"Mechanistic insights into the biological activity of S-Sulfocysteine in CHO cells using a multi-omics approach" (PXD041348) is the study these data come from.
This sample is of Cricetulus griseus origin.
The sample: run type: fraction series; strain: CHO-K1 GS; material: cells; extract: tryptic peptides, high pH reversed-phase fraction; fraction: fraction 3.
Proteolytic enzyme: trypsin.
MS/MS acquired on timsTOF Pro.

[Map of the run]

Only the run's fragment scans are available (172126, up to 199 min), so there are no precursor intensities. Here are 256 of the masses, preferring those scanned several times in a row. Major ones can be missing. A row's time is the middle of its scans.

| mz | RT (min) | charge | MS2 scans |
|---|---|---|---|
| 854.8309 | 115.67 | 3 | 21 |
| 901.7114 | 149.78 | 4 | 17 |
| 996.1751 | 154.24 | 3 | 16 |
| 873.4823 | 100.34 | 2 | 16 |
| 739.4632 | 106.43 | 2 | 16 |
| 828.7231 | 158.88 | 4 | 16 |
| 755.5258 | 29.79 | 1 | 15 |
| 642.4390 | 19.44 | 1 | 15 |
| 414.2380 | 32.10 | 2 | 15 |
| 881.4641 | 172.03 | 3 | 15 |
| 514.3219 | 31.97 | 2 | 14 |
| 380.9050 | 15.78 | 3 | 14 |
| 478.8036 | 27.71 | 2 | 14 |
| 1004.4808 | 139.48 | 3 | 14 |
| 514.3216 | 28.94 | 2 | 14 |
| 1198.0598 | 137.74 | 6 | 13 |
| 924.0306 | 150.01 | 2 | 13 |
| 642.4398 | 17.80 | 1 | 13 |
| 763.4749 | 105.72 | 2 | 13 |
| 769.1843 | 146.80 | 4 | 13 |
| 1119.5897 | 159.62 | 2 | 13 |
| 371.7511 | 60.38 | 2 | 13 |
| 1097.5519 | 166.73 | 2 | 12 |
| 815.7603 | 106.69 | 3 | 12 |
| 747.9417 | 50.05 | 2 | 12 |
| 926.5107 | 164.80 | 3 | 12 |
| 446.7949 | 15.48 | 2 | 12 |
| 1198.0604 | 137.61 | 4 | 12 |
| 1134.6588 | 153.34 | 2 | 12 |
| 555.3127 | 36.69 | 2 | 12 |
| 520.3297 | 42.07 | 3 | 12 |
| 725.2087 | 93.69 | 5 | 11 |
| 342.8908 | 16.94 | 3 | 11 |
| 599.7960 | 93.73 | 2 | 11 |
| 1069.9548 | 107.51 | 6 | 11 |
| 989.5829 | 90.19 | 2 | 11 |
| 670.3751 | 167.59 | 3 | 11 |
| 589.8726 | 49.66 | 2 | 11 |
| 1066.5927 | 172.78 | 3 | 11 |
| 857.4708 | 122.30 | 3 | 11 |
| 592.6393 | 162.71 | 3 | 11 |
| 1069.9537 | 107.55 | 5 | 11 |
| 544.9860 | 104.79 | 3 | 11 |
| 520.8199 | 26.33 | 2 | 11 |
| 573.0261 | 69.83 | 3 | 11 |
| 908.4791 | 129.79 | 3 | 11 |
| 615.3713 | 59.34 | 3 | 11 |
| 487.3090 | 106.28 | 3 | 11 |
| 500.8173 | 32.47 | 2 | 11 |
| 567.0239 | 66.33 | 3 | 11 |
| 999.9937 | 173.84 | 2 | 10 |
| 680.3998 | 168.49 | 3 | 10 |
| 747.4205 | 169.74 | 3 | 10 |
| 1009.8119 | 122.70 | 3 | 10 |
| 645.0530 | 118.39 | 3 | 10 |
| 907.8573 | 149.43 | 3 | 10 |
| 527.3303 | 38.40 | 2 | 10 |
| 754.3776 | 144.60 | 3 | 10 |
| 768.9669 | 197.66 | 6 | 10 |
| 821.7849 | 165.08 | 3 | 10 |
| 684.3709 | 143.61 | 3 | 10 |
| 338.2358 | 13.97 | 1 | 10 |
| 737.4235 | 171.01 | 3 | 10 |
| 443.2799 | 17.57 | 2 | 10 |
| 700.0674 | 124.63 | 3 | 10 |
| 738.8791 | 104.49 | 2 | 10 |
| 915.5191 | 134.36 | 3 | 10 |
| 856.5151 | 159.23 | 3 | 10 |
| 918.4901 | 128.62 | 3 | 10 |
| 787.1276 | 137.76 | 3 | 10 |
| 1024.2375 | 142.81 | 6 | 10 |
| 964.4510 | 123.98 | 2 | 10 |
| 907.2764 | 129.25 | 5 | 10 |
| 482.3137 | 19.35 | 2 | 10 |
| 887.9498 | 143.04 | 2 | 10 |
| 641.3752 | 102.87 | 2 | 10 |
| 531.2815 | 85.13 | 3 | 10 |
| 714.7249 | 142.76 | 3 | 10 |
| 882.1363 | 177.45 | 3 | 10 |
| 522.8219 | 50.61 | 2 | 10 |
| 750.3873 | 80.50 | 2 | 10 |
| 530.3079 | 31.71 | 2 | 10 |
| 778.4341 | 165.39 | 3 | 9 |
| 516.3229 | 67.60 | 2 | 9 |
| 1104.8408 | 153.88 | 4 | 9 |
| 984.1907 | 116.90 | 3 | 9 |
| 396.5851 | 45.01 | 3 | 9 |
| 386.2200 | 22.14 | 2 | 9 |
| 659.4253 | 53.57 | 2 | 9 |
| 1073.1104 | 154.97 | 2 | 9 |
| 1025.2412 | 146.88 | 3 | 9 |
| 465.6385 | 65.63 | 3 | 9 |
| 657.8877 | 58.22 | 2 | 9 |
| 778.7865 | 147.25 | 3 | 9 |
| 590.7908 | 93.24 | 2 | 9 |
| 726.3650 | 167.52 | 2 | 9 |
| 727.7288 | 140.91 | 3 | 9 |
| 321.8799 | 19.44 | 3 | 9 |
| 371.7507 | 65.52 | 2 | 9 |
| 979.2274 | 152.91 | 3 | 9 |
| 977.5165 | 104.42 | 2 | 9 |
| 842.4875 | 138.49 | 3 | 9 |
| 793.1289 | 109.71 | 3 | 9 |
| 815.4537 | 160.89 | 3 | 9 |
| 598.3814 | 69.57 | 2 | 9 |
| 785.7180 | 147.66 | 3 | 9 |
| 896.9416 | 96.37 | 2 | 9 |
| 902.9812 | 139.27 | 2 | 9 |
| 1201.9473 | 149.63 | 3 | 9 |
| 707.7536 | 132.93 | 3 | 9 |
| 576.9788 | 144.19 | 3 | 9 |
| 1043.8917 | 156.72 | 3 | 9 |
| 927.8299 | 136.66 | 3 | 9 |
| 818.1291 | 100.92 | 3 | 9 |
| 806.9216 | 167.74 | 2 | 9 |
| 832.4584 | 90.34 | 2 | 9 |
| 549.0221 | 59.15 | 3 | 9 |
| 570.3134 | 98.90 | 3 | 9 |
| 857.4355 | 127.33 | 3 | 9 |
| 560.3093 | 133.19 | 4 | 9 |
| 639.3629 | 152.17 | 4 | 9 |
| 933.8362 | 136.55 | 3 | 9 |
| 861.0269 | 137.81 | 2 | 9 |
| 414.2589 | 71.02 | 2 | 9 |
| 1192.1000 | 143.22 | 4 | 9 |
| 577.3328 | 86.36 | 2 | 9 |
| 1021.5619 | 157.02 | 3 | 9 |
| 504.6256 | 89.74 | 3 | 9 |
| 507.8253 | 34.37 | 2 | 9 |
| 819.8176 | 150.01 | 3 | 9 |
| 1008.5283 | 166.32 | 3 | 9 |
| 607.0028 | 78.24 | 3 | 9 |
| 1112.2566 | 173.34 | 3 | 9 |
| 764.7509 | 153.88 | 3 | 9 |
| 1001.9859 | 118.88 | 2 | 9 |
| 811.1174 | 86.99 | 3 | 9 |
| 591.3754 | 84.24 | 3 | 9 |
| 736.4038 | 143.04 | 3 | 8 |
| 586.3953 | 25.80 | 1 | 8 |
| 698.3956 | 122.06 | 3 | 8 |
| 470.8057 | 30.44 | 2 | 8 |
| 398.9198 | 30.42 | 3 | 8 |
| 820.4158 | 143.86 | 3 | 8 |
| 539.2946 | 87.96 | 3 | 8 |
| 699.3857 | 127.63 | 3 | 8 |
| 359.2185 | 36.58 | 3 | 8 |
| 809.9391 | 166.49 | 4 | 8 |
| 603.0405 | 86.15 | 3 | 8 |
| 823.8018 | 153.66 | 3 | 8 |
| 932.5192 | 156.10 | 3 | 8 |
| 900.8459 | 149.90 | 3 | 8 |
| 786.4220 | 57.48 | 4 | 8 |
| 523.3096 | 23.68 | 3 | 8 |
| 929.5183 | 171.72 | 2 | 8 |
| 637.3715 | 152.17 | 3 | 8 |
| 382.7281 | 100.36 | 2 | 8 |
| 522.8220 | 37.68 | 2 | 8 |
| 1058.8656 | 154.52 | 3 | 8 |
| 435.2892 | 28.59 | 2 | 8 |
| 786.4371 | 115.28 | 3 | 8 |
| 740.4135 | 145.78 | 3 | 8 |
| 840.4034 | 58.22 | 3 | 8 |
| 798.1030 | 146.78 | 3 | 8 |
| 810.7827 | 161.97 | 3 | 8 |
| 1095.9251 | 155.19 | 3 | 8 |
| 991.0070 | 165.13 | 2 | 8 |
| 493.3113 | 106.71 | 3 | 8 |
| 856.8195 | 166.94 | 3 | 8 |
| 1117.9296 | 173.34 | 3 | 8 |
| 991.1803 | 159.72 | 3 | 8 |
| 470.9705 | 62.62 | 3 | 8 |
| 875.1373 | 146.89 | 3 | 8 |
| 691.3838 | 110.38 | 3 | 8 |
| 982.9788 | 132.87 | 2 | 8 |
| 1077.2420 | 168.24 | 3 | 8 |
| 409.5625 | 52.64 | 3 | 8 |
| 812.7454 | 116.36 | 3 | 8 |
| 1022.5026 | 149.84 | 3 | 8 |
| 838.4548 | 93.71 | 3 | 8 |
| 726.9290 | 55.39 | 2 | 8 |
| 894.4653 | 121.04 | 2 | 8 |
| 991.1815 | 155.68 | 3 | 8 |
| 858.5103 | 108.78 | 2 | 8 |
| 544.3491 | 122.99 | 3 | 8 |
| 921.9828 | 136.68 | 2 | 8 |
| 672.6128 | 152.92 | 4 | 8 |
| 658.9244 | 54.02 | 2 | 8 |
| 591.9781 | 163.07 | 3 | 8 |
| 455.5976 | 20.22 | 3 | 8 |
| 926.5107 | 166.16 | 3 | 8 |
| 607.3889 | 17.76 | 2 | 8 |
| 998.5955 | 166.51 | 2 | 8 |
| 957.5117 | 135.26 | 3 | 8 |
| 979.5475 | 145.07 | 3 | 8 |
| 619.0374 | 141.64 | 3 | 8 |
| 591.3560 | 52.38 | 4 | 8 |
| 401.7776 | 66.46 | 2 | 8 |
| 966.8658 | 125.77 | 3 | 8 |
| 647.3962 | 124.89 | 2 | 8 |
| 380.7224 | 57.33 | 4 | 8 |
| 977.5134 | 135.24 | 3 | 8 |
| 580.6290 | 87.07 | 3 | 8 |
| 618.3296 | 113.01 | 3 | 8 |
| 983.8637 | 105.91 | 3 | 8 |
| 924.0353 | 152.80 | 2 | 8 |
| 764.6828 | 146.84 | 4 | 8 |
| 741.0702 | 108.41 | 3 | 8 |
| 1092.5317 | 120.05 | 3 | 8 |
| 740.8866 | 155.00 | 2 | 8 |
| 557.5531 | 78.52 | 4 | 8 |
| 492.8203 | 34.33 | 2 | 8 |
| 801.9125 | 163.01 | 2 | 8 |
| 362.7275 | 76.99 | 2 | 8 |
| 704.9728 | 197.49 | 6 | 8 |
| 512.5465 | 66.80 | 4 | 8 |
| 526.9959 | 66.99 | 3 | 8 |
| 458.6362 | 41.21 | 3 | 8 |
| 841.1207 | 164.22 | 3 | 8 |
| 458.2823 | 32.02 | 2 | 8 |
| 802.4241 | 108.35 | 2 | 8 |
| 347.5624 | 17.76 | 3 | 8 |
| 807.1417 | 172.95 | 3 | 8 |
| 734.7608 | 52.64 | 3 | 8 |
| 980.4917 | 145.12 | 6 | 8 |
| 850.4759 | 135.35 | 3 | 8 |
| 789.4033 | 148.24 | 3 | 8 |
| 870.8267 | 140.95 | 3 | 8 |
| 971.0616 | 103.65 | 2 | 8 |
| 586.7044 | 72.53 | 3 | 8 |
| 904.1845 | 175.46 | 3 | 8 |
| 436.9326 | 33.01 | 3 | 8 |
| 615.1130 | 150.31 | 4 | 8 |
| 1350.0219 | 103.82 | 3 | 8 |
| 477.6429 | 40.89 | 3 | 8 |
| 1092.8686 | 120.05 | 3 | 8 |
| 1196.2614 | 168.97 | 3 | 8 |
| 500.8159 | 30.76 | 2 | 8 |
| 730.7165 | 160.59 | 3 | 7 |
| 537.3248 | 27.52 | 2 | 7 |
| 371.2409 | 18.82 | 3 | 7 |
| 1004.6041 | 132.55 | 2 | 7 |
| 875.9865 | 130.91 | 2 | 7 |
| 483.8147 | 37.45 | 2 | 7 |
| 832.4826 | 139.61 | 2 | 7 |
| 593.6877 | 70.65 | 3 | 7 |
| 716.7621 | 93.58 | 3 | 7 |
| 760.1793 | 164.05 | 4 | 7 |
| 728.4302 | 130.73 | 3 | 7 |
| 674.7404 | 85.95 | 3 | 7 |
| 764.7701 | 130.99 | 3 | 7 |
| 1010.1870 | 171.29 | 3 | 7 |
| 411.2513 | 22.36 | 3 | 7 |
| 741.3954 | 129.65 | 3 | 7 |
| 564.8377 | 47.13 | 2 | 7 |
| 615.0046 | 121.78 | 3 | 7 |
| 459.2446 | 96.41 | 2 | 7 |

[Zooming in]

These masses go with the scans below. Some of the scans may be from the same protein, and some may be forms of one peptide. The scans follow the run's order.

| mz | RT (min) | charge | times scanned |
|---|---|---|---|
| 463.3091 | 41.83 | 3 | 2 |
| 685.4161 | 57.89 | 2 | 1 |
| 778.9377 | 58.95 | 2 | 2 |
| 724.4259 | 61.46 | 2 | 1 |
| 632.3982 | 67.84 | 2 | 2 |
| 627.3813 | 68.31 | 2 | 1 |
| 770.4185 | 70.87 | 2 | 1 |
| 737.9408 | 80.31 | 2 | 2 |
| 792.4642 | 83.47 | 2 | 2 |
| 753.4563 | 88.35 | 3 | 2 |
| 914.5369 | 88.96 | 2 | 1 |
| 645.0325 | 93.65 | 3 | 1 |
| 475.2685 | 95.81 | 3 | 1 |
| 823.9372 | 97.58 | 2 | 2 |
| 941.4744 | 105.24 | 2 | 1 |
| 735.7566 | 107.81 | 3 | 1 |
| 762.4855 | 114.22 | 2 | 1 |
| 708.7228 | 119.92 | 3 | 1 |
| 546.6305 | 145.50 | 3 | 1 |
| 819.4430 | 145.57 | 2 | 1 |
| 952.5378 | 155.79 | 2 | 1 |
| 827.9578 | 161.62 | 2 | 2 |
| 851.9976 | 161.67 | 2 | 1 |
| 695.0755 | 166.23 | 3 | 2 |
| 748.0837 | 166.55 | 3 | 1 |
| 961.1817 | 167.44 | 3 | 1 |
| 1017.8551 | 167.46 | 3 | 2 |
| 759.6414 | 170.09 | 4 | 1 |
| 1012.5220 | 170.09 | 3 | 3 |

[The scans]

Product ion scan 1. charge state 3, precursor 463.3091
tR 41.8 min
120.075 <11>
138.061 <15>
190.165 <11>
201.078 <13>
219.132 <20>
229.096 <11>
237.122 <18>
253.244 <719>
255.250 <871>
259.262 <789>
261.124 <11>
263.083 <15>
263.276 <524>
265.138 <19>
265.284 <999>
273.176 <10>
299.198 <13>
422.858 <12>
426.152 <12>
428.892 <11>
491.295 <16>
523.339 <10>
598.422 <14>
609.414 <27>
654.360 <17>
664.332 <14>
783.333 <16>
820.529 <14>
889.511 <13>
Peptide matches: no peptide assigned

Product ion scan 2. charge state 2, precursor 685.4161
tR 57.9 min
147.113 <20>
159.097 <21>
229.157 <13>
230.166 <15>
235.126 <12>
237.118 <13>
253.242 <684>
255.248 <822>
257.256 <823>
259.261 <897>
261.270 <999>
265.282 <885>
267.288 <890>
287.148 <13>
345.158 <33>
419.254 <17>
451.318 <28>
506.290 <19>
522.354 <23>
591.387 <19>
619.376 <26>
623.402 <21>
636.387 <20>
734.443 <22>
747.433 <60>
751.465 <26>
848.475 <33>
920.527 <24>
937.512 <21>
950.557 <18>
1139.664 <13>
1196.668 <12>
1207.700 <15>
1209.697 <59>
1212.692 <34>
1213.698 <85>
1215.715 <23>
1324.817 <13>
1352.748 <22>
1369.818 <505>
Peptide matches:
1. [TMTpro]-NSLQTAK[TMTpro] 90%
Protein: Transport and Golgi organization protein 1 homolog (Mia3, A0A9J7JJW1)
Labelled peaks: 1369.818 precursor | 747.433 b4 | 848.475 b5 | 451.318 y1 | 751.465 y4 | 619.376 b3 | 522.354 y2 | 734.443 y4-NH3 | 623.402 y3 | 506.290 b2 | 591.387 a3 | 419.254 b1

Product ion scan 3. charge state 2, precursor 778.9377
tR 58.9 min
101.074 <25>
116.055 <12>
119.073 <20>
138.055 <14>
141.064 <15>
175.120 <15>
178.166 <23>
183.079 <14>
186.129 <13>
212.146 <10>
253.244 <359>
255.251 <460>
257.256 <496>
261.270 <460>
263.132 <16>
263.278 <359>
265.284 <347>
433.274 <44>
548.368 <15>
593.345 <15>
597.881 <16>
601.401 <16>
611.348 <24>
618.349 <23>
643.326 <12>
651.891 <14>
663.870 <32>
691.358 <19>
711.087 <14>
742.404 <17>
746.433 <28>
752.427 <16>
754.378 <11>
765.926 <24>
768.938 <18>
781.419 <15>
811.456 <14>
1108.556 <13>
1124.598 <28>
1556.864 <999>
Peptide matches:
1. [TMTpro]-QGGAQSLC[Carbamidomethyl]K[TMTpro] 90%
Protein: RING-type E3 ubiquitin transferase (I79_007301, G3HA59)
Labelled peaks: 1556.864 precursor | 433.274 b1 | 1124.598 y8 | 611.348 y2 | 618.349 b4 | 811.456 y4

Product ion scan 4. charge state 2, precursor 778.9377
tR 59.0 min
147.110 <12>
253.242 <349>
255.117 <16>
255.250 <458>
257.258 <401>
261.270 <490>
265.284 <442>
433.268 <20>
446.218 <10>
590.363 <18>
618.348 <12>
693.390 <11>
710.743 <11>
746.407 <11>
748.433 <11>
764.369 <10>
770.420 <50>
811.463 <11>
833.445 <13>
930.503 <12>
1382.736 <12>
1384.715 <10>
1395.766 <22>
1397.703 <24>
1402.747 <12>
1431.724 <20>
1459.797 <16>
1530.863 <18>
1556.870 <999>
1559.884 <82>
The same precursor as scan 3 and at about the same time. The peaks in common include scan 3's b1, b4 and y4.
Peptide matches:
1. [TMTpro]-QGGAQSLC[Carbamidomethyl]K[TMTpro] 90%
Protein: RING-type E3 ubiquitin transferase (I79_007301, G3HA59)
Labelled peaks: 1556.870 precursor | 770.420 precursor-NH3^2+ | 433.268 b1 | 833.445 b6 | 618.348 b4 | 811.463 y4 | 746.407 b5

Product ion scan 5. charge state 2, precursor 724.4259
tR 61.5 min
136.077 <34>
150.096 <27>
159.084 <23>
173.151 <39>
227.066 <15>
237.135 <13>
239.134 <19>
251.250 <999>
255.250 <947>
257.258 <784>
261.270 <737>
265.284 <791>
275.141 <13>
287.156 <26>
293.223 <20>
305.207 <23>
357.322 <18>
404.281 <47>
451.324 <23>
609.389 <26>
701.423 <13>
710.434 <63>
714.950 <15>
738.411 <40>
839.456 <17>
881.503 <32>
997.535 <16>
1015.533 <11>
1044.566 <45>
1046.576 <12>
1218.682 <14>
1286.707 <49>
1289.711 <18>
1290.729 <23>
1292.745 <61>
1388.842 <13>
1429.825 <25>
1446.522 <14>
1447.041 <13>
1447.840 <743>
Peptide matches:
1. [TMTpro]-VYGNTGTK[TMTpro] 90%
Protein: Pre-mRNA 3'-end-processing factor FIP1 (Fip1l1, A0A8C2MHX1)
Labelled peaks: 1447.840 precursor | 710.434 y4 | 404.281 b1 | 1044.566 y7 | 738.411 b4 | 136.077 immonium Y | 881.503 y6 | 609.389 y3 | 451.324 y1 | 839.456 b5 | 997.535 b7

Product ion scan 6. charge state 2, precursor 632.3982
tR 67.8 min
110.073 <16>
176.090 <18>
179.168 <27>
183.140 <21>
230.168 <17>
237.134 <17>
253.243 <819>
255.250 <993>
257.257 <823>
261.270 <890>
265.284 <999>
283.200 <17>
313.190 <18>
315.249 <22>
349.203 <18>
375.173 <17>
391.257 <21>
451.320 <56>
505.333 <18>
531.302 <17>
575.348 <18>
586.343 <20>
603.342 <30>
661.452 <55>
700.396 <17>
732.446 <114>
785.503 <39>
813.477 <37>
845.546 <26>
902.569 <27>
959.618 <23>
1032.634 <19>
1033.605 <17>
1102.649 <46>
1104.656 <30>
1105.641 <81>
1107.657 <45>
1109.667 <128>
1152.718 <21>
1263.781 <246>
Peptide matches:
1. [TMTpro]-GGPSPLK[TMTpro] 75%
Protein: Adhesion G-protein coupled receptor G1 (Adgrg1, A0A9J7FJA0), if the peptide is right
Labelled peaks: 451.320 y1 | 661.452 y3 | 813.477 b6 | 603.342 b4 | 902.569 y6 | 845.546 y5 | 391.257 a2 | 575.348 a4 | 700.396 b5

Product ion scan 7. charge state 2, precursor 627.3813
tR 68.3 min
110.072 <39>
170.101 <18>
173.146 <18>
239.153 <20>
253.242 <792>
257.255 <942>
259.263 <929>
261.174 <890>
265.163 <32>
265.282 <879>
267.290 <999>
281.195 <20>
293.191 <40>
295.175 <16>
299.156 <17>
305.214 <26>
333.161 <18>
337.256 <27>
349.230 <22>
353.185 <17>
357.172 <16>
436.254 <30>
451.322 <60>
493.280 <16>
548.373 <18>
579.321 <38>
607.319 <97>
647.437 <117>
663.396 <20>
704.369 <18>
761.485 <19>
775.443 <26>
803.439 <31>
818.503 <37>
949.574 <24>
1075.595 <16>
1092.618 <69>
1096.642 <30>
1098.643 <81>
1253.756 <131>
Peptide matches:
1. [TMTpro]-MGAPAAK[TMTpro] 85%
Protein: Uncharacterized protein (I79_016024, G3HYA1)
Labelled peaks: 1253.756 precursor | 451.322 y1 | 818.503 y6 | 803.439 b6 | 436.254 b1 | 775.443 a6 | 305.214 intact tag | 761.485 y5 | 493.280 b2

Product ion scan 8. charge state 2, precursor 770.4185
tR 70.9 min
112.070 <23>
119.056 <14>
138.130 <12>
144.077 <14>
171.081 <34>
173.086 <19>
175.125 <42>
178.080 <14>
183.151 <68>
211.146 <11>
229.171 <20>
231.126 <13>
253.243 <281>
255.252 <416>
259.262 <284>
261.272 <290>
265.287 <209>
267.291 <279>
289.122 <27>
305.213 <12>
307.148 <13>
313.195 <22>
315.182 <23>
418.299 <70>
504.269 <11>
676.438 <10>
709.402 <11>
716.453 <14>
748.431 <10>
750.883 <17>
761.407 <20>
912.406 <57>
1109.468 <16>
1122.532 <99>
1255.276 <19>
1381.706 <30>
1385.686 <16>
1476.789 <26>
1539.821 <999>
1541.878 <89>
Peptide matches:
1. [TMTpro]-LPISSGGSTSSSR 60%
Protein: Adhesion G-protein coupled receptor G1 (Adgrg1, A0A9J7FJA0), if the peptide is right
Labelled peaks: 1539.821 precursor | 1122.532 y12 | 418.299 b1 | 912.406 y10 | 761.407 precursor-H2O^2+ | 305.213 intact tag

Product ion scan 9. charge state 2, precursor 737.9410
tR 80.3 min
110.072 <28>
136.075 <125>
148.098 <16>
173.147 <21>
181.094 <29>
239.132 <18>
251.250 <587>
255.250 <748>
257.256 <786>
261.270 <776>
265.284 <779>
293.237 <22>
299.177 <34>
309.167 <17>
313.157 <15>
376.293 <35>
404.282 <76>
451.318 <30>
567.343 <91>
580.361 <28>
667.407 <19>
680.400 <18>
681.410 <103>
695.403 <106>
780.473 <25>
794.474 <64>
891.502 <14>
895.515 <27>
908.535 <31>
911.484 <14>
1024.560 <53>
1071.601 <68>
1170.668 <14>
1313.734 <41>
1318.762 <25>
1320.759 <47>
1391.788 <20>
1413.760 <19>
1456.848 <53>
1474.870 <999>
Peptide matches:
1. [TMTpro]-VYQVTEK[TMTpro] 90%
Protein: Transport and Golgi organization protein 1 homolog (Mia3, A0A9J7JJW1)
Labelled peaks: 1474.870 precursor | 136.075 immonium Y | 695.403 b3 | 681.410 y3 | 567.343 b2 | 404.282 b1 | 1071.601 y6 | 794.474 b4 | 1024.560 b6 | 908.535 y5 | 451.318 y1 | 580.361 y2 | 895.515 b5 | 780.473 y4 | 667.407 a3 | 891.502 y5-NH3

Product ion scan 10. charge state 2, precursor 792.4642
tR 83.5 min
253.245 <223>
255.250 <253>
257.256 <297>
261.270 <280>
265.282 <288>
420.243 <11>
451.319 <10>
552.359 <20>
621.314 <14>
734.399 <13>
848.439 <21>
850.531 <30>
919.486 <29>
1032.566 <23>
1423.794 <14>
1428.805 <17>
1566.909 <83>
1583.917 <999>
Peptide matches:
1. [TMTpro]-DSNINALTK[TMTpro] 90%
Protein: Transport and Golgi organization protein 1 homolog (Mia3, A0A9J7JJW1)
Labelled peaks: 1583.917 precursor | 850.531 y5 | 919.486 b6 | 1032.566 b7 | 848.439 b5 | 552.359 y2 | 621.314 b3 | 734.399 b4 | 420.243 b1 | 451.319 y1

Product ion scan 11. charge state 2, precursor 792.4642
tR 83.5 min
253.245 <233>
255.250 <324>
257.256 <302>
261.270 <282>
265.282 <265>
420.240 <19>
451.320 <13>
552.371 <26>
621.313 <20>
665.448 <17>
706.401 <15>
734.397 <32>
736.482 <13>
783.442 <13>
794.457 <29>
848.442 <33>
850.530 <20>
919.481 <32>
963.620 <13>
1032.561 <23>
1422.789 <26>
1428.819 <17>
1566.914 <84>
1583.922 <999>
Same precursor as scan 10 and at about the same time. The peaks in common include that scan's b3, b4, b5, b6, b7, y1, y2 and y5.
Peptide matches:
1. [TMTpro]-DSNINALTK[TMTpro] 90%
Protein: Transport and Golgi organization protein 1 homolog (Mia3, A0A9J7JJW1)
Labelled peaks: 1583.922 precursor | 848.442 b5 | 919.481 b6 | 734.397 b4 | 552.371 y2 | 1032.561 b7 | 621.313 b3 | 850.530 y5 | 420.240 b1 | 665.448 y3 | 706.401 a4 | 736.482 y4 | 451.320 y1 | 963.620 y6

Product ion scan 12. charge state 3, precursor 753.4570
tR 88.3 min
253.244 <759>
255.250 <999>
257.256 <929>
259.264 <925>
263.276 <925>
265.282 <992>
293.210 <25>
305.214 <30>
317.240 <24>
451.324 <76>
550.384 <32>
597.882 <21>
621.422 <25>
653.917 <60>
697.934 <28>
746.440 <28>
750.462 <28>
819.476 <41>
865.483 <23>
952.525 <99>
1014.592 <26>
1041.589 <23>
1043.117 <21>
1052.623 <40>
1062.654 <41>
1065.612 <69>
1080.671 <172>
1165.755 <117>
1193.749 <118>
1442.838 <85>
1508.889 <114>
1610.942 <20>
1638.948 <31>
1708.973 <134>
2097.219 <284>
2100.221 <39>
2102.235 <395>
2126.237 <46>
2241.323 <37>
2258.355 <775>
Peptide matches:
1. [TMTpro]-K[TMTpro]QNTILSDEAVK[TMTpro] 90%
Protein: Transport and Golgi organization protein 1 homolog (Mia3, A0A9J7JJW1)
Labelled peaks: 2258.355 precursor | 1080.671 b4 | 1708.973 b10 | 1193.749 b5 | 1165.755 a5 | 1508.889 b8 | 952.525 y6 | 451.324 y1 | 1065.612 y7 | 653.917 b6^2+ | 1062.654 b4-H2O | 819.476 b9^2+ | 550.384 y2 | 305.214 intact tag | 750.462 y4 | 746.440 b8-NH3^2+ | 621.422 y3 | 865.483 y5

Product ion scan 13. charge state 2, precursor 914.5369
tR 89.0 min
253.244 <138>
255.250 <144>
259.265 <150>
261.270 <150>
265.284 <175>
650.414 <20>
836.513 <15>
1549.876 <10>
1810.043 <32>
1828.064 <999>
Peptide matches:
1. [TMTpro]-TSTGEVISVAQK[TMTpro] 60%
Protein: Metaxin-1 (Mtx1, A0A9J7J7U0), if the peptide is right
Labelled peaks: 1828.064 precursor | 650.414 y3 | 836.513 y5

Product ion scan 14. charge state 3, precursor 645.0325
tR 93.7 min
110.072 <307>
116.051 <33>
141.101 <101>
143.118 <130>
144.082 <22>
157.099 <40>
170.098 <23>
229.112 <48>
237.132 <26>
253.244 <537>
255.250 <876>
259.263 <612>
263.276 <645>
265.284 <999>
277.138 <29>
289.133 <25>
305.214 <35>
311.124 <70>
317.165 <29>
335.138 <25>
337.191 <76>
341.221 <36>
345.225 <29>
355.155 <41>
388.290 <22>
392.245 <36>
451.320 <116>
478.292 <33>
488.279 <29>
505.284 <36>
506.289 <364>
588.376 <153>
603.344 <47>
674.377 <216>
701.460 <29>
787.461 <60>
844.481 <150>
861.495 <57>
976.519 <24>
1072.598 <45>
Peptide matches:
1. [TMTpro]-SNPALGIDC[Carbamidomethyl]LHK[TMTpro] 99%
Protein: T-complex protein 1 subunit epsilon (Cct5, G3H7K5)
Labelled peaks: 506.289 b2 | 110.072 immonium H | 674.377 b4 | 588.376 y2 | 844.481 b6 | 451.320 y1 | 787.461 b5 | 861.495 y4 | 603.344 b3 | 1072.598 b8 | 392.245 b1 | 305.214 intact tag | 478.292 a2 | 488.279 b2-H2O | 701.460 y3 | 976.519 y5

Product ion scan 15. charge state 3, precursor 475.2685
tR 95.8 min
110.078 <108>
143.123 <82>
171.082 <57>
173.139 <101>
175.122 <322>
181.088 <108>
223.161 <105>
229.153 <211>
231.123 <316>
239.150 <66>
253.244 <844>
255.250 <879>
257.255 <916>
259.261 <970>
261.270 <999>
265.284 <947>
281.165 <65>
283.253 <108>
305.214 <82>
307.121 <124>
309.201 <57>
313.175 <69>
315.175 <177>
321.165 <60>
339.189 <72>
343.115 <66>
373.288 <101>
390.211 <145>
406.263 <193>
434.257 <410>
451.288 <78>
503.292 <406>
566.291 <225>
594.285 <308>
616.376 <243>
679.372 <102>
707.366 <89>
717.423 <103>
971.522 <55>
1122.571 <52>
Peptide matches:
1. [TMTpro]-EC[Carbamidomethyl]LTLLSQR 99%
Protein: Metaxin-1 (Mtx1, A0A9J7J7U0)
Labelled peaks: 434.257 b1 | 503.292 y4 | 175.122 y1 | 594.285 b2 | 616.376 y5 | 566.291 a2 | 406.263 a1 | 390.211 y3 | 717.423 y6 | 679.372 a3 | 707.366 b3 | 305.214 intact tag

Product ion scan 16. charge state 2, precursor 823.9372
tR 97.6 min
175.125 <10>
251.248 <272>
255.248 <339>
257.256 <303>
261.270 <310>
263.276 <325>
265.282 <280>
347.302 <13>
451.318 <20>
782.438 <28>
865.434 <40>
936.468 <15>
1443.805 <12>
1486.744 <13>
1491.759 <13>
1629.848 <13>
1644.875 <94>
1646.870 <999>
Peptide matches:
1. [TMTpro]-GMGSLDAMEK[TMTpro] 90%
Protein: Inosine-5'-monophosphate dehydrogenase (Impdh1, A0A9J7F4T8)
Labelled peaks: 1646.870 precursor | 865.434 b6 | 782.438 y4 | 451.318 y1 | 936.468 b7

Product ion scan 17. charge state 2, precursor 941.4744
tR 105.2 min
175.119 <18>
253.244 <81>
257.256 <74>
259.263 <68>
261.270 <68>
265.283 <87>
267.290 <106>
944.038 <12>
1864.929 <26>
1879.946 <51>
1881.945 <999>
Peptide matches:
1. [TMTpro]-NSGMNPIQTMTEVR 60%
Protein: T-complex protein 1 subunit epsilon (Cct5, G3H7K5), if the peptide is right
Labelled peaks: 1881.945 precursor | 175.119 y1

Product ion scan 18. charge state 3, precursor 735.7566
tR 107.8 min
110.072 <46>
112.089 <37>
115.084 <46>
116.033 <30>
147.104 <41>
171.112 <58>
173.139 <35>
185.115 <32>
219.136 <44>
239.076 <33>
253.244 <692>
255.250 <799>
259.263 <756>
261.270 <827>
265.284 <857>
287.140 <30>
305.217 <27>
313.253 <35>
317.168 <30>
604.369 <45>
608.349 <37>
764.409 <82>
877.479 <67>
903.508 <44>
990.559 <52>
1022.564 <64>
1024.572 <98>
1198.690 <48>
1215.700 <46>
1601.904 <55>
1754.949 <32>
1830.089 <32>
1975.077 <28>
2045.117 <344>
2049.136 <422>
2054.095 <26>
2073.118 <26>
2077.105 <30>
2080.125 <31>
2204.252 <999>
Peptide matches: not identified

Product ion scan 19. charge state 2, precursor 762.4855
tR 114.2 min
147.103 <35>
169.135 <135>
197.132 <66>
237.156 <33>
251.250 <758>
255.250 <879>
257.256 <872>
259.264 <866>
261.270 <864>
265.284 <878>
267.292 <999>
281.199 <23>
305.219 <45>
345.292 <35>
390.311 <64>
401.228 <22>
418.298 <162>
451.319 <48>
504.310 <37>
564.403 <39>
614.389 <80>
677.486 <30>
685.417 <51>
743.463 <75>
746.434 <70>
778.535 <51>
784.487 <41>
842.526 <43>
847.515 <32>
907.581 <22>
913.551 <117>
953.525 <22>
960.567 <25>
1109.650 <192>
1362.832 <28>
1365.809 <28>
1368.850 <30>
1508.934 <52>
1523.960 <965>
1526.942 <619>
Peptide matches:
1. [TMTpro]-AQLETILK[TMTpro] 90%
Protein: Epidermal growth factor receptor substrate 15-like 1 (Eps15l1, A0A9J7F7K6)
Labelled peaks: 1523.960 precursor | 746.434 b4 | 778.535 y4 | 451.319 y1 | 564.403 y2 | 504.310 b2 | 677.486 y3 | 960.567 b6 | 907.581 y5

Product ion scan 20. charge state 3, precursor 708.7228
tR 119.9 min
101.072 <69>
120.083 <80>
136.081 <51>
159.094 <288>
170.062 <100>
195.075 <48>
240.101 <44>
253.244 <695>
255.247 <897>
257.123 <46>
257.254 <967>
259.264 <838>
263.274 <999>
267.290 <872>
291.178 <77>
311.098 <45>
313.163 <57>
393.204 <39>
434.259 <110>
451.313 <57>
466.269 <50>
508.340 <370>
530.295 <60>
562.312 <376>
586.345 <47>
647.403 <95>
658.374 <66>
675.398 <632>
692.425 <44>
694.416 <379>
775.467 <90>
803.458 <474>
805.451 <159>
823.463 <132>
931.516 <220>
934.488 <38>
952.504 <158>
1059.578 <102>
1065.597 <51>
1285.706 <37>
Peptide matches:
1. [TMTpro]-EQLQQQIEEWGK[TMTpro] 99%
Protein: Transport and Golgi organization protein 1 homolog (Mia3, A0A9J7JJW1)
Labelled peaks: 675.398 b3 | 803.458 b4 | 694.416 y3 | 562.312 b2 | 508.340 y2 | 159.094 immonium W | 931.516 b5 | 805.451 y4-H2O | 952.504 y5 | 823.463 y4 | 434.259 b1 | 1059.578 b6 | 647.403 a3 | 775.467 a4 | 101.072 immonium Q | 658.374 b3-NH3 | 451.313 y1 | 1065.597 y6 | 934.488 y5-H2O

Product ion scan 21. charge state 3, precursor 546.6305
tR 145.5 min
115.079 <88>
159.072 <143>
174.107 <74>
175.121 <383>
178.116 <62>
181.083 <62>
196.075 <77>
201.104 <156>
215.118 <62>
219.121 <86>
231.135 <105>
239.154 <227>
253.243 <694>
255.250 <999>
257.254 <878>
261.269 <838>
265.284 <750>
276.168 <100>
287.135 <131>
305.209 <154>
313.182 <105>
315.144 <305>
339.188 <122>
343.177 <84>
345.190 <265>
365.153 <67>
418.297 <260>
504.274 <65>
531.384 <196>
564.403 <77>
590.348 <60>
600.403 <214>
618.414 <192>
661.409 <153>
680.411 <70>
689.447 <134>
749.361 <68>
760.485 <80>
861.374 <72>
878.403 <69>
Peptide matches:
1. [TMTpro]-ILSAAENMLDTR 99%
Protein: Transport and Golgi organization protein 1 homolog (Mia3, A0A9J7JJW1)
Labelled peaks: 175.121 y1 | 418.297 b1 | 600.403 b3-H2O | 531.384 b2 | 618.414 b3 | 689.447 b4 | 276.168 y2 | 760.485 b5 | 861.374 y7-NH3 | 878.403 y7 | 749.361 y6 | 504.274 y4

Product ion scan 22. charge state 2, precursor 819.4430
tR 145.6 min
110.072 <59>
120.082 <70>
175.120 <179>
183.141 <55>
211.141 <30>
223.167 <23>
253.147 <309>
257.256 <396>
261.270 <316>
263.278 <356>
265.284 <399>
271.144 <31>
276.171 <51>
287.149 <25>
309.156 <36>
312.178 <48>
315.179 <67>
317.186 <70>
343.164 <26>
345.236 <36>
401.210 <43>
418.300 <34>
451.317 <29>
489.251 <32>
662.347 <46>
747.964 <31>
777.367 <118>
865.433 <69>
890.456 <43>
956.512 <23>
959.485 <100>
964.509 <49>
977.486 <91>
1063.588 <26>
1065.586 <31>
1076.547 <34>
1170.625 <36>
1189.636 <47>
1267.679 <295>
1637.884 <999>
Same neutral mass as scan 21, in a different charge state and at about the same time. The peaks in common include scan 21's b1, y1 and y2.
Peptide matches:
1. [TMTpro]-ILSAAENMLDTR 60%
Protein: Transport and Golgi organization protein 1 homolog (Mia3, A0A9J7JJW1), if the peptide is right
Labelled peaks: 1637.884 precursor | 175.120 y1 | 276.171 y2 | 418.300 b1
Looks chimeric with: [TMTpro]-NNEDISVIPPLFTVSVDHR/3 at m/z 819.44, with 312.178 y2 | 662.347 b3 | 777.367 b4 | 890.456 b5 | 977.486 b6 | 1076.547 b7 | 1170.625 y10 | 1189.636 b8 | 1267.679 y11

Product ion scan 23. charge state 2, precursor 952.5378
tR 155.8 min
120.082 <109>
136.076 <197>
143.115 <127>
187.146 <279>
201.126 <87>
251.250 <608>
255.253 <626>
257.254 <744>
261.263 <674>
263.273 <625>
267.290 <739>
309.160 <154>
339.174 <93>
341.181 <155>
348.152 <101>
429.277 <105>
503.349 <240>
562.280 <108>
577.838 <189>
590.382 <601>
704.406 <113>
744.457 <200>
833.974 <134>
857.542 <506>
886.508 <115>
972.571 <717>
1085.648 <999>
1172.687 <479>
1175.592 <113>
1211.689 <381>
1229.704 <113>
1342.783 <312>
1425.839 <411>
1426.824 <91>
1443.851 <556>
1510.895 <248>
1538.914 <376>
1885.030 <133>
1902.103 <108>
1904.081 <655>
Peptide matches:
1. [TMTpro]-VVSPGIDLSGLTLQSN 99%
Protein: Mothers against decapentaplegic homolog (Smad4, A0A061IE76)
Labelled peaks: 1085.648 b8 | 972.571 b7 | 590.382 b3 | 1443.851 b12 | 857.542 b6 | 1172.687 b9 | 1425.839 b12-H2O | 1211.689 b10-H2O | 1538.914 b13-H2O | 1342.783 b11 | 503.349 b2 | 744.457 b5 | 341.181 int VSPG | 1229.704 b10 | 562.280 y5 | 348.152 y3

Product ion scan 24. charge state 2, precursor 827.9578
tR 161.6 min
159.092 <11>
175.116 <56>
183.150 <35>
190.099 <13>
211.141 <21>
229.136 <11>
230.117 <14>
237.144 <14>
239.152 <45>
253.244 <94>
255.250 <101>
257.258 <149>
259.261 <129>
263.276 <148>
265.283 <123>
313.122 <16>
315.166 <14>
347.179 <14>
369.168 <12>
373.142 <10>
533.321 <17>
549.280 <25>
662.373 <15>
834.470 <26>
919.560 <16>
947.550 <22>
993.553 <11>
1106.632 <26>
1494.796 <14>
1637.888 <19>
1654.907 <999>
Peptide matches:
1. [TMTpro]-EDLPIINSFFR 90%
Protein: Transport and Golgi organization protein 1 homolog (Mia3, A0A9J7JJW1)
Labelled peaks: 1654.907 precursor | 175.116 y1 | 1106.632 y9 | 549.280 b2 | 662.373 b3 | 993.553 y8

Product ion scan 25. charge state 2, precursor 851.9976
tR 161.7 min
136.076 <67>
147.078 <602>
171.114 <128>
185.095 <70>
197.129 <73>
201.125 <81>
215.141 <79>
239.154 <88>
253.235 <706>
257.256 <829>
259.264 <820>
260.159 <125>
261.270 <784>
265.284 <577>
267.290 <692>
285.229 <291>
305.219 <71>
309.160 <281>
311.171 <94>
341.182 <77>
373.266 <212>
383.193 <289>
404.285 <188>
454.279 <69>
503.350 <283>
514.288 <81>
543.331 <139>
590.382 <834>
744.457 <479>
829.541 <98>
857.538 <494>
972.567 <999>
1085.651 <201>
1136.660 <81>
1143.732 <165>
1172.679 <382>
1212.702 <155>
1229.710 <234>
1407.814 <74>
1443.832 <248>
Against scan 23, this peptide measures about 201.08 Da lighter. Recurring here: that scan's b3, b5, b6, b7, b8, b9, b10 and b12.
Peptide matches:
1. [TMTpro]-VVSPGIDLSGLTLQ 99%
Protein: Mothers against decapentaplegic homolog (Smad4, A0A061IE76)
Labelled peaks: 972.567 b7 | 590.382 b3 | 147.078 y1 | 857.538 b6 | 744.457 b5 | 1172.679 b9 | 383.193 int PGID | 503.350 b2 | 1443.832 b12 | 1229.710 b10 | 1085.651 b8 | 404.285 b1 | 171.114 int GI | 260.159 y2 | 829.541 a6 | 514.288 y5-NH3 | 201.125 int LS | 341.182 int VSPG

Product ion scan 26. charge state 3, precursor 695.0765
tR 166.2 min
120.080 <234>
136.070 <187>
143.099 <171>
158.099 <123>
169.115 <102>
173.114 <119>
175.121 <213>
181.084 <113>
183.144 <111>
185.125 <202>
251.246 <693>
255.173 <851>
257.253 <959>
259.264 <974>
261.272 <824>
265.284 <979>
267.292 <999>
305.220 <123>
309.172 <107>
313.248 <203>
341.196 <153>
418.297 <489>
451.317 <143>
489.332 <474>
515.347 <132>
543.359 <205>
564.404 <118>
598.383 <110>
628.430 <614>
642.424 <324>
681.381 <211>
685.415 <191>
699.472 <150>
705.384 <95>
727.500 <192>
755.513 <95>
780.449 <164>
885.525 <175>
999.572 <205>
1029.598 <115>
Peptide matches:
1. [TMTpro]-LPIVNENDELVAIIAR 50%
2. [TMTpro]-LPIVNDQDELVAIIAR 40%
Different peptides fit this precursor.
Protein: Inosine-5'-monophosphate dehydrogenase 2 (IMPDH2, P12269), if the peptide is right
Labelled peaks under the best match: 628.430 b3 | 418.297 b1 | 642.424 y6 | 175.121 y1 | 999.572 y9 | 543.359 y5 | 727.500 b4 | 515.347 b2 | 755.513 y7

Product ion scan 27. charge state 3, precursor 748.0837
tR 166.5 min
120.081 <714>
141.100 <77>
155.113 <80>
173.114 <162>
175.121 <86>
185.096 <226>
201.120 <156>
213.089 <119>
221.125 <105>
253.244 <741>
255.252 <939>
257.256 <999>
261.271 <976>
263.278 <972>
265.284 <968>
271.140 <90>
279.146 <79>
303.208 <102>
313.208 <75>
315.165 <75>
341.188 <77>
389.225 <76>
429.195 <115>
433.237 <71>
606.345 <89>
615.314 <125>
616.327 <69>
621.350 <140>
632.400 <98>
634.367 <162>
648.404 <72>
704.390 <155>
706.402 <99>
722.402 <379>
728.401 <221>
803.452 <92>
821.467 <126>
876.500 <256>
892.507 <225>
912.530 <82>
Peptide matches:
1. [TMTpro]-TIDIEPDIEALLSQQPR 90%
Protein: Glutathione peroxidase (Gpx1, A0A9J7CH67)
Labelled peaks: 876.500 b5 | 728.401 y6 | 634.367 b3 | 615.314 y5 | 175.121 y1 | 912.530 y8

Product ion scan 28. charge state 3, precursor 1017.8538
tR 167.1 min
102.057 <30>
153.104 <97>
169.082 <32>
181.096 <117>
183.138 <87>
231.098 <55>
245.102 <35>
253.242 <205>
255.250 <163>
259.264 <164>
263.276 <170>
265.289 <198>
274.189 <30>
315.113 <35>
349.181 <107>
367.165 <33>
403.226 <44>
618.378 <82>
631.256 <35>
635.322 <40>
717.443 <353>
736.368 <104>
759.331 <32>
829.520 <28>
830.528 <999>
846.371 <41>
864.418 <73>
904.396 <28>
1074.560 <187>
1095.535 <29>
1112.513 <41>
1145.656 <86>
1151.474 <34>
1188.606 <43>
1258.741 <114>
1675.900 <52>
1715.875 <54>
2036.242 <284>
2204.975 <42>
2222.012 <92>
Peptide matches:
1. [TMTpro]-ALEVIPM[Oxidation]ALSENSGMNPIQTMTEVR 80%
2. [TMTpro]-ALEVIP[Oxidation]MALSENSGMNPIQTMTEVR 15%
Localization is not certain.
Protein: T-complex protein 1 subunit epsilon (Cct5, G3H7K5)
Labelled peaks under the best match: 830.528 b5 | 717.443 b4 | 1074.560 y9 | 1258.741 b9 | 736.368 y6 | 2222.012 y20 | 1145.656 b8 | 618.378 b3 | 864.418 y7 | 231.098 int TE | 1715.875 b14-NH3 | 1675.900 b13 | 403.226 y3 | 1188.606 y10 | 2204.975 y20-NH3 | 635.322 y5 | 274.189 y2

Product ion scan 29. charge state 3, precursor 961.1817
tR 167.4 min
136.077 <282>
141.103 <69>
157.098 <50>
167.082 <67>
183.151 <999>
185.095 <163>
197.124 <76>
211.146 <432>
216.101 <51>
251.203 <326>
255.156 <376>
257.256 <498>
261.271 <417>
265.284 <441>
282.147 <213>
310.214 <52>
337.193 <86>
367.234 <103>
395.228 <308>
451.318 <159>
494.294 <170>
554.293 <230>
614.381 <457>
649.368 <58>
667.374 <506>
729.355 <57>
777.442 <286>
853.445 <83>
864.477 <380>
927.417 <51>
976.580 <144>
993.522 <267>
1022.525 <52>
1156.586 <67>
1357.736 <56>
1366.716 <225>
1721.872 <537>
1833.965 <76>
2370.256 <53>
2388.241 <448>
Peptide matches:
1. [Acetyl]-AAPLVPLSQQIPSGNPLYESYYK[TMTpro] 99%
Protein: Epidermal growth factor receptor substrate 15-like 1 (Eps15l1, A0A9J7F7K6)
Labelled peaks: 1721.872 y12 | 667.374 int PLSQQI | 614.381 y2 | 2388.241 y18 | 864.477 y4 | 395.228 b4 | 777.442 y3 | 136.077 immonium Y | 993.522 y5 | 554.293 int PLSQQ | 1366.716 y8 | 282.147 b3 | 494.294 b5 | 185.095 b2 | 451.318 y1 | 367.234 a4 | 1156.586 y6 | 167.082 b2-H2O | 2370.256 y18-H2O | 310.214 int PLV | 157.098 a2

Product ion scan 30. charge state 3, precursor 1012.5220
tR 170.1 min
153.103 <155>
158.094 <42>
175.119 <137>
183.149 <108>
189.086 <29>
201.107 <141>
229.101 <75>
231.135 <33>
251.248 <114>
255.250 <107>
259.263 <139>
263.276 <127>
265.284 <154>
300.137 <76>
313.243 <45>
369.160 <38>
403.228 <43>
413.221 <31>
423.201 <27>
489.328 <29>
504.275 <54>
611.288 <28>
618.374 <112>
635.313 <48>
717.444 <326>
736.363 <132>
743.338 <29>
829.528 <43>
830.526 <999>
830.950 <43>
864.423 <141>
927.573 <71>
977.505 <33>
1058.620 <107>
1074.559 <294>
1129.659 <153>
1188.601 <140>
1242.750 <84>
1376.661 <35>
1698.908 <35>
Peptide matches:
1. [TMTpro]-ALEVIPMALSENSGMNPIQTMTEVR 99%
Protein: T-complex protein 1 subunit epsilon (Cct5, G3H7K5)
Labelled peaks: 830.526 b5 | 717.444 b4 | 1074.559 y9 | 1129.659 b8 | 864.423 y7 | 201.107 int PM-CO | 1188.601 y10 | 175.119 y1 | 736.363 y6 | 618.374 b3 | 1058.620 b7 | 1242.750 b9 | 300.137 int PMA | 229.101 int PM | 927.573 b6 | 504.275 y4 | 635.313 y5 | 403.228 y3 | 158.094 y1-NH3 | 1376.661 y12 | 1698.908 b14-H2O | 977.505 y8 | 413.221 int IPMA | 489.328 b2

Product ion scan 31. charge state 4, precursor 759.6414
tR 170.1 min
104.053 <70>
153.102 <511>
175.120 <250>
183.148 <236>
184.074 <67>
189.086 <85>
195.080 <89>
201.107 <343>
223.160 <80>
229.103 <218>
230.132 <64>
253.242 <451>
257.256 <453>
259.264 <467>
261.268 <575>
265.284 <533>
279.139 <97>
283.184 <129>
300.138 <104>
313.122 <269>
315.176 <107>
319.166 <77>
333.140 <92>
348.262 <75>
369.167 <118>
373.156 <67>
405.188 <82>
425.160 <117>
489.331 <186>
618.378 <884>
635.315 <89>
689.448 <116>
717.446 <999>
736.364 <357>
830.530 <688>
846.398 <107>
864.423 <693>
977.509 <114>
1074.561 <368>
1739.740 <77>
The same neutral mass as scan 30, in a different charge state and at about the same time. The peaks in common include scan 30's b4, b5, y1, y5, y6, y7, y8 and y9.
Peptide matches:
1. [TMTpro]-ALEVIPMALSENSGMNPIQTMTEVR 90%
Protein: T-complex protein 1 subunit epsilon (Cct5, G3H7K5)
Labelled peaks: 717.446 b4 | 618.378 b3 | 864.423 y7 | 830.530 b5 | 1074.561 y9 | 736.364 y6 | 175.120 y1 | 489.331 b2 | 689.448 a4 | 977.509 y8 | 300.138 int PMA | 635.315 y5 | 104.053 immonium M

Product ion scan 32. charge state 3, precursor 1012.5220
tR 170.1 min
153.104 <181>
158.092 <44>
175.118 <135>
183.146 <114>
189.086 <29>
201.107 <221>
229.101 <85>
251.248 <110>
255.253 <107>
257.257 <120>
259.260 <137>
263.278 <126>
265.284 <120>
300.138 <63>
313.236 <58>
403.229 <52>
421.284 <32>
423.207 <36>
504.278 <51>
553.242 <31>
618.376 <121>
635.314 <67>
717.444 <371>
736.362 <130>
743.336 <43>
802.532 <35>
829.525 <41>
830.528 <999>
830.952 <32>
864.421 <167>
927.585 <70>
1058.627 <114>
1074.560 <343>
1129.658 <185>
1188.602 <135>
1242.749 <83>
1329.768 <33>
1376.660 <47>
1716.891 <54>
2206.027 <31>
Same precursor as scan 30 and at about the same time. Recurring here: that scan's y3, y4, y5, y6, y7, y9, y10 and y12.
Peptide matches:
1. [TMTpro]-ALEVIPMALSENSGMNPIQTMTEVR 99%
Protein: T-complex protein 1 subunit epsilon (Cct5, G3H7K5)
Labelled peaks: 830.528 b5 | 717.444 b4 | 1074.560 y9 | 201.107 int PM-CO | 1129.658 b8 | 864.421 y7 | 175.118 y1 | 1188.602 y10 | 736.362 y6 | 618.376 b3 | 1058.627 b7 | 229.101 int PM | 1242.749 b9 | 927.585 b6 | 635.314 y5 | 300.138 int PMA | 1716.891 b14 | 403.229 y3 | 504.278 y4 | 1376.660 y12 | 158.092 y1-NH3 | 802.532 a5 | 1329.768 b10 | 2206.027 y20

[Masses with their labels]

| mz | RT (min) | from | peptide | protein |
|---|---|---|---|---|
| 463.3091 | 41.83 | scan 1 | unknown | - |
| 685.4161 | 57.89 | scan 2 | [TMTpro]-NSLQTAK[TMTpro] | Mia3 |
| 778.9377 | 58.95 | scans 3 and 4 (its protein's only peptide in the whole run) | [TMTpro]-QGGAQSLC[Carbamidomethyl]K[TMTpro] | RING-type E3 ubiquitin transferase (G3HA59) (rests on one peptide) |
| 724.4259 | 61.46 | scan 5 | [TMTpro]-VYGNTGTK[TMTpro] | Fip1l1 |
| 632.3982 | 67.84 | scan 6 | [TMTpro]-GGPSPLK[TMTpro] (uncertain) | Adgrg1, if the peptide is right |
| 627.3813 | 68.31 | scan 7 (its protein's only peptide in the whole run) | [TMTpro]-MGAPAAK[TMTpro] | Uncharacterized protein (G3HYA1) (rests on one peptide) |
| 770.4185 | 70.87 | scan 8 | [TMTpro]-LPISSGGSTSSSR (uncertain) | Adgrg1, if the peptide is right |
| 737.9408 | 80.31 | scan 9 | [TMTpro]-VYQVTEK[TMTpro] | Mia3 |
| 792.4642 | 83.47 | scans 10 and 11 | [TMTpro]-DSNINALTK[TMTpro] | Mia3 |
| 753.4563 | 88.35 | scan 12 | [TMTpro]-K[TMTpro]QNTILSDEAVK[TMTpro] | Mia3 |
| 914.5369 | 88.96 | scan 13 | [TMTpro]-TSTGEVISVAQK[TMTpro] (uncertain) | Mtx1, if the peptide is right |
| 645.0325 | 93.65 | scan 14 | [TMTpro]-SNPALGIDC[Carbamidomethyl]LHK[TMTpro] | Cct5 |
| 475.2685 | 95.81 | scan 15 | [TMTpro]-EC[Carbamidomethyl]LTLLSQR | Mtx1 |
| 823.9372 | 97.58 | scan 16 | [TMTpro]-GMGSLDAMEK[TMTpro] | Impdh1 |
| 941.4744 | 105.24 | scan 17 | [TMTpro]-NSGMNPIQTMTEVR (uncertain) | Cct5, if the peptide is right |
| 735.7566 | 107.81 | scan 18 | unknown | - |
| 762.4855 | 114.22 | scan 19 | [TMTpro]-AQLETILK[TMTpro] | Eps15l1 |
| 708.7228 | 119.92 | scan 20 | [TMTpro]-EQLQQQIEEWGK[TMTpro] | Mia3 |
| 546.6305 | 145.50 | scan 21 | [TMTpro]-ILSAAENMLDTR | Mia3 |
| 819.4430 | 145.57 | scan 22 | [TMTpro]-ILSAAENMLDTR (uncertain) | Mia3, if the peptide is right |
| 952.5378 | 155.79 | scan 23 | [TMTpro]-VVSPGIDLSGLTLQSN | Smad4 |
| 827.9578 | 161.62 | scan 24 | [TMTpro]-EDLPIINSFFR | Mia3 |
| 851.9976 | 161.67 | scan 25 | [TMTpro]-VVSPGIDLSGLTLQ | Smad4 |
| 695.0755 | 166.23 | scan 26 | [TMTpro]-LPIVNENDELVAIIAR (only a guess) | IMPDH2, if the peptide is right |
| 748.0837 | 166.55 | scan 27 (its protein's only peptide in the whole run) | [TMTpro]-TIDIEPDIEALLSQQPR | Gpx1 (rests on one peptide) |
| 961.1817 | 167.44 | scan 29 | [Acetyl]-AAPLVPLSQQIPSGNPLYESYYK[TMTpro] | Eps15l1 |
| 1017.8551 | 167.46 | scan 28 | [TMTpro]-ALEVIPM[Oxidation]ALSENSGMNPIQTMTEVR (site uncertain) | Cct5 |
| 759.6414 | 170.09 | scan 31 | [TMTpro]-ALEVIPMALSENSGMNPIQTMTEVR | Cct5 |
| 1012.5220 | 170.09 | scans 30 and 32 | [TMTpro]-ALEVIPMALSENSGMNPIQTMTEVR | Cct5 |

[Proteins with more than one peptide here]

- Scans 2, 9, 10, 11, 12, 20, 21 and 24: 7 peptides of Transport and Golgi organization protein 1 homolog (Mia3, A0A9J7JJW1). These scans cover residues 888-898, 953-964, 1236-1242, 1281-1292, 1389-1400, 1427-1435 and 1528-1534 of its 1957 residues. Scan 22 may belong here too.
- Scans 14, 28, 30, 31 and 32: 2 peptides of T-complex protein 1 subunit epsilon (Cct5, G3H7K5). These scans cover residues 454-478 and 485-496 of its 541 residues. Scan 17 may belong here too.
- Scans 19 and 29: 2 peptides of Epidermal growth factor receptor substrate 15-like 1 (Eps15l1, A0A9J7F7K6). These scans cover residues 2-24 and 524-531 of its 911 residues.
- Scans 23 and 25: 2 peptides of Mothers against decapentaplegic homolog (Smad4, A0A061IE76). These scans cover residues 136-151 of its 552 residues.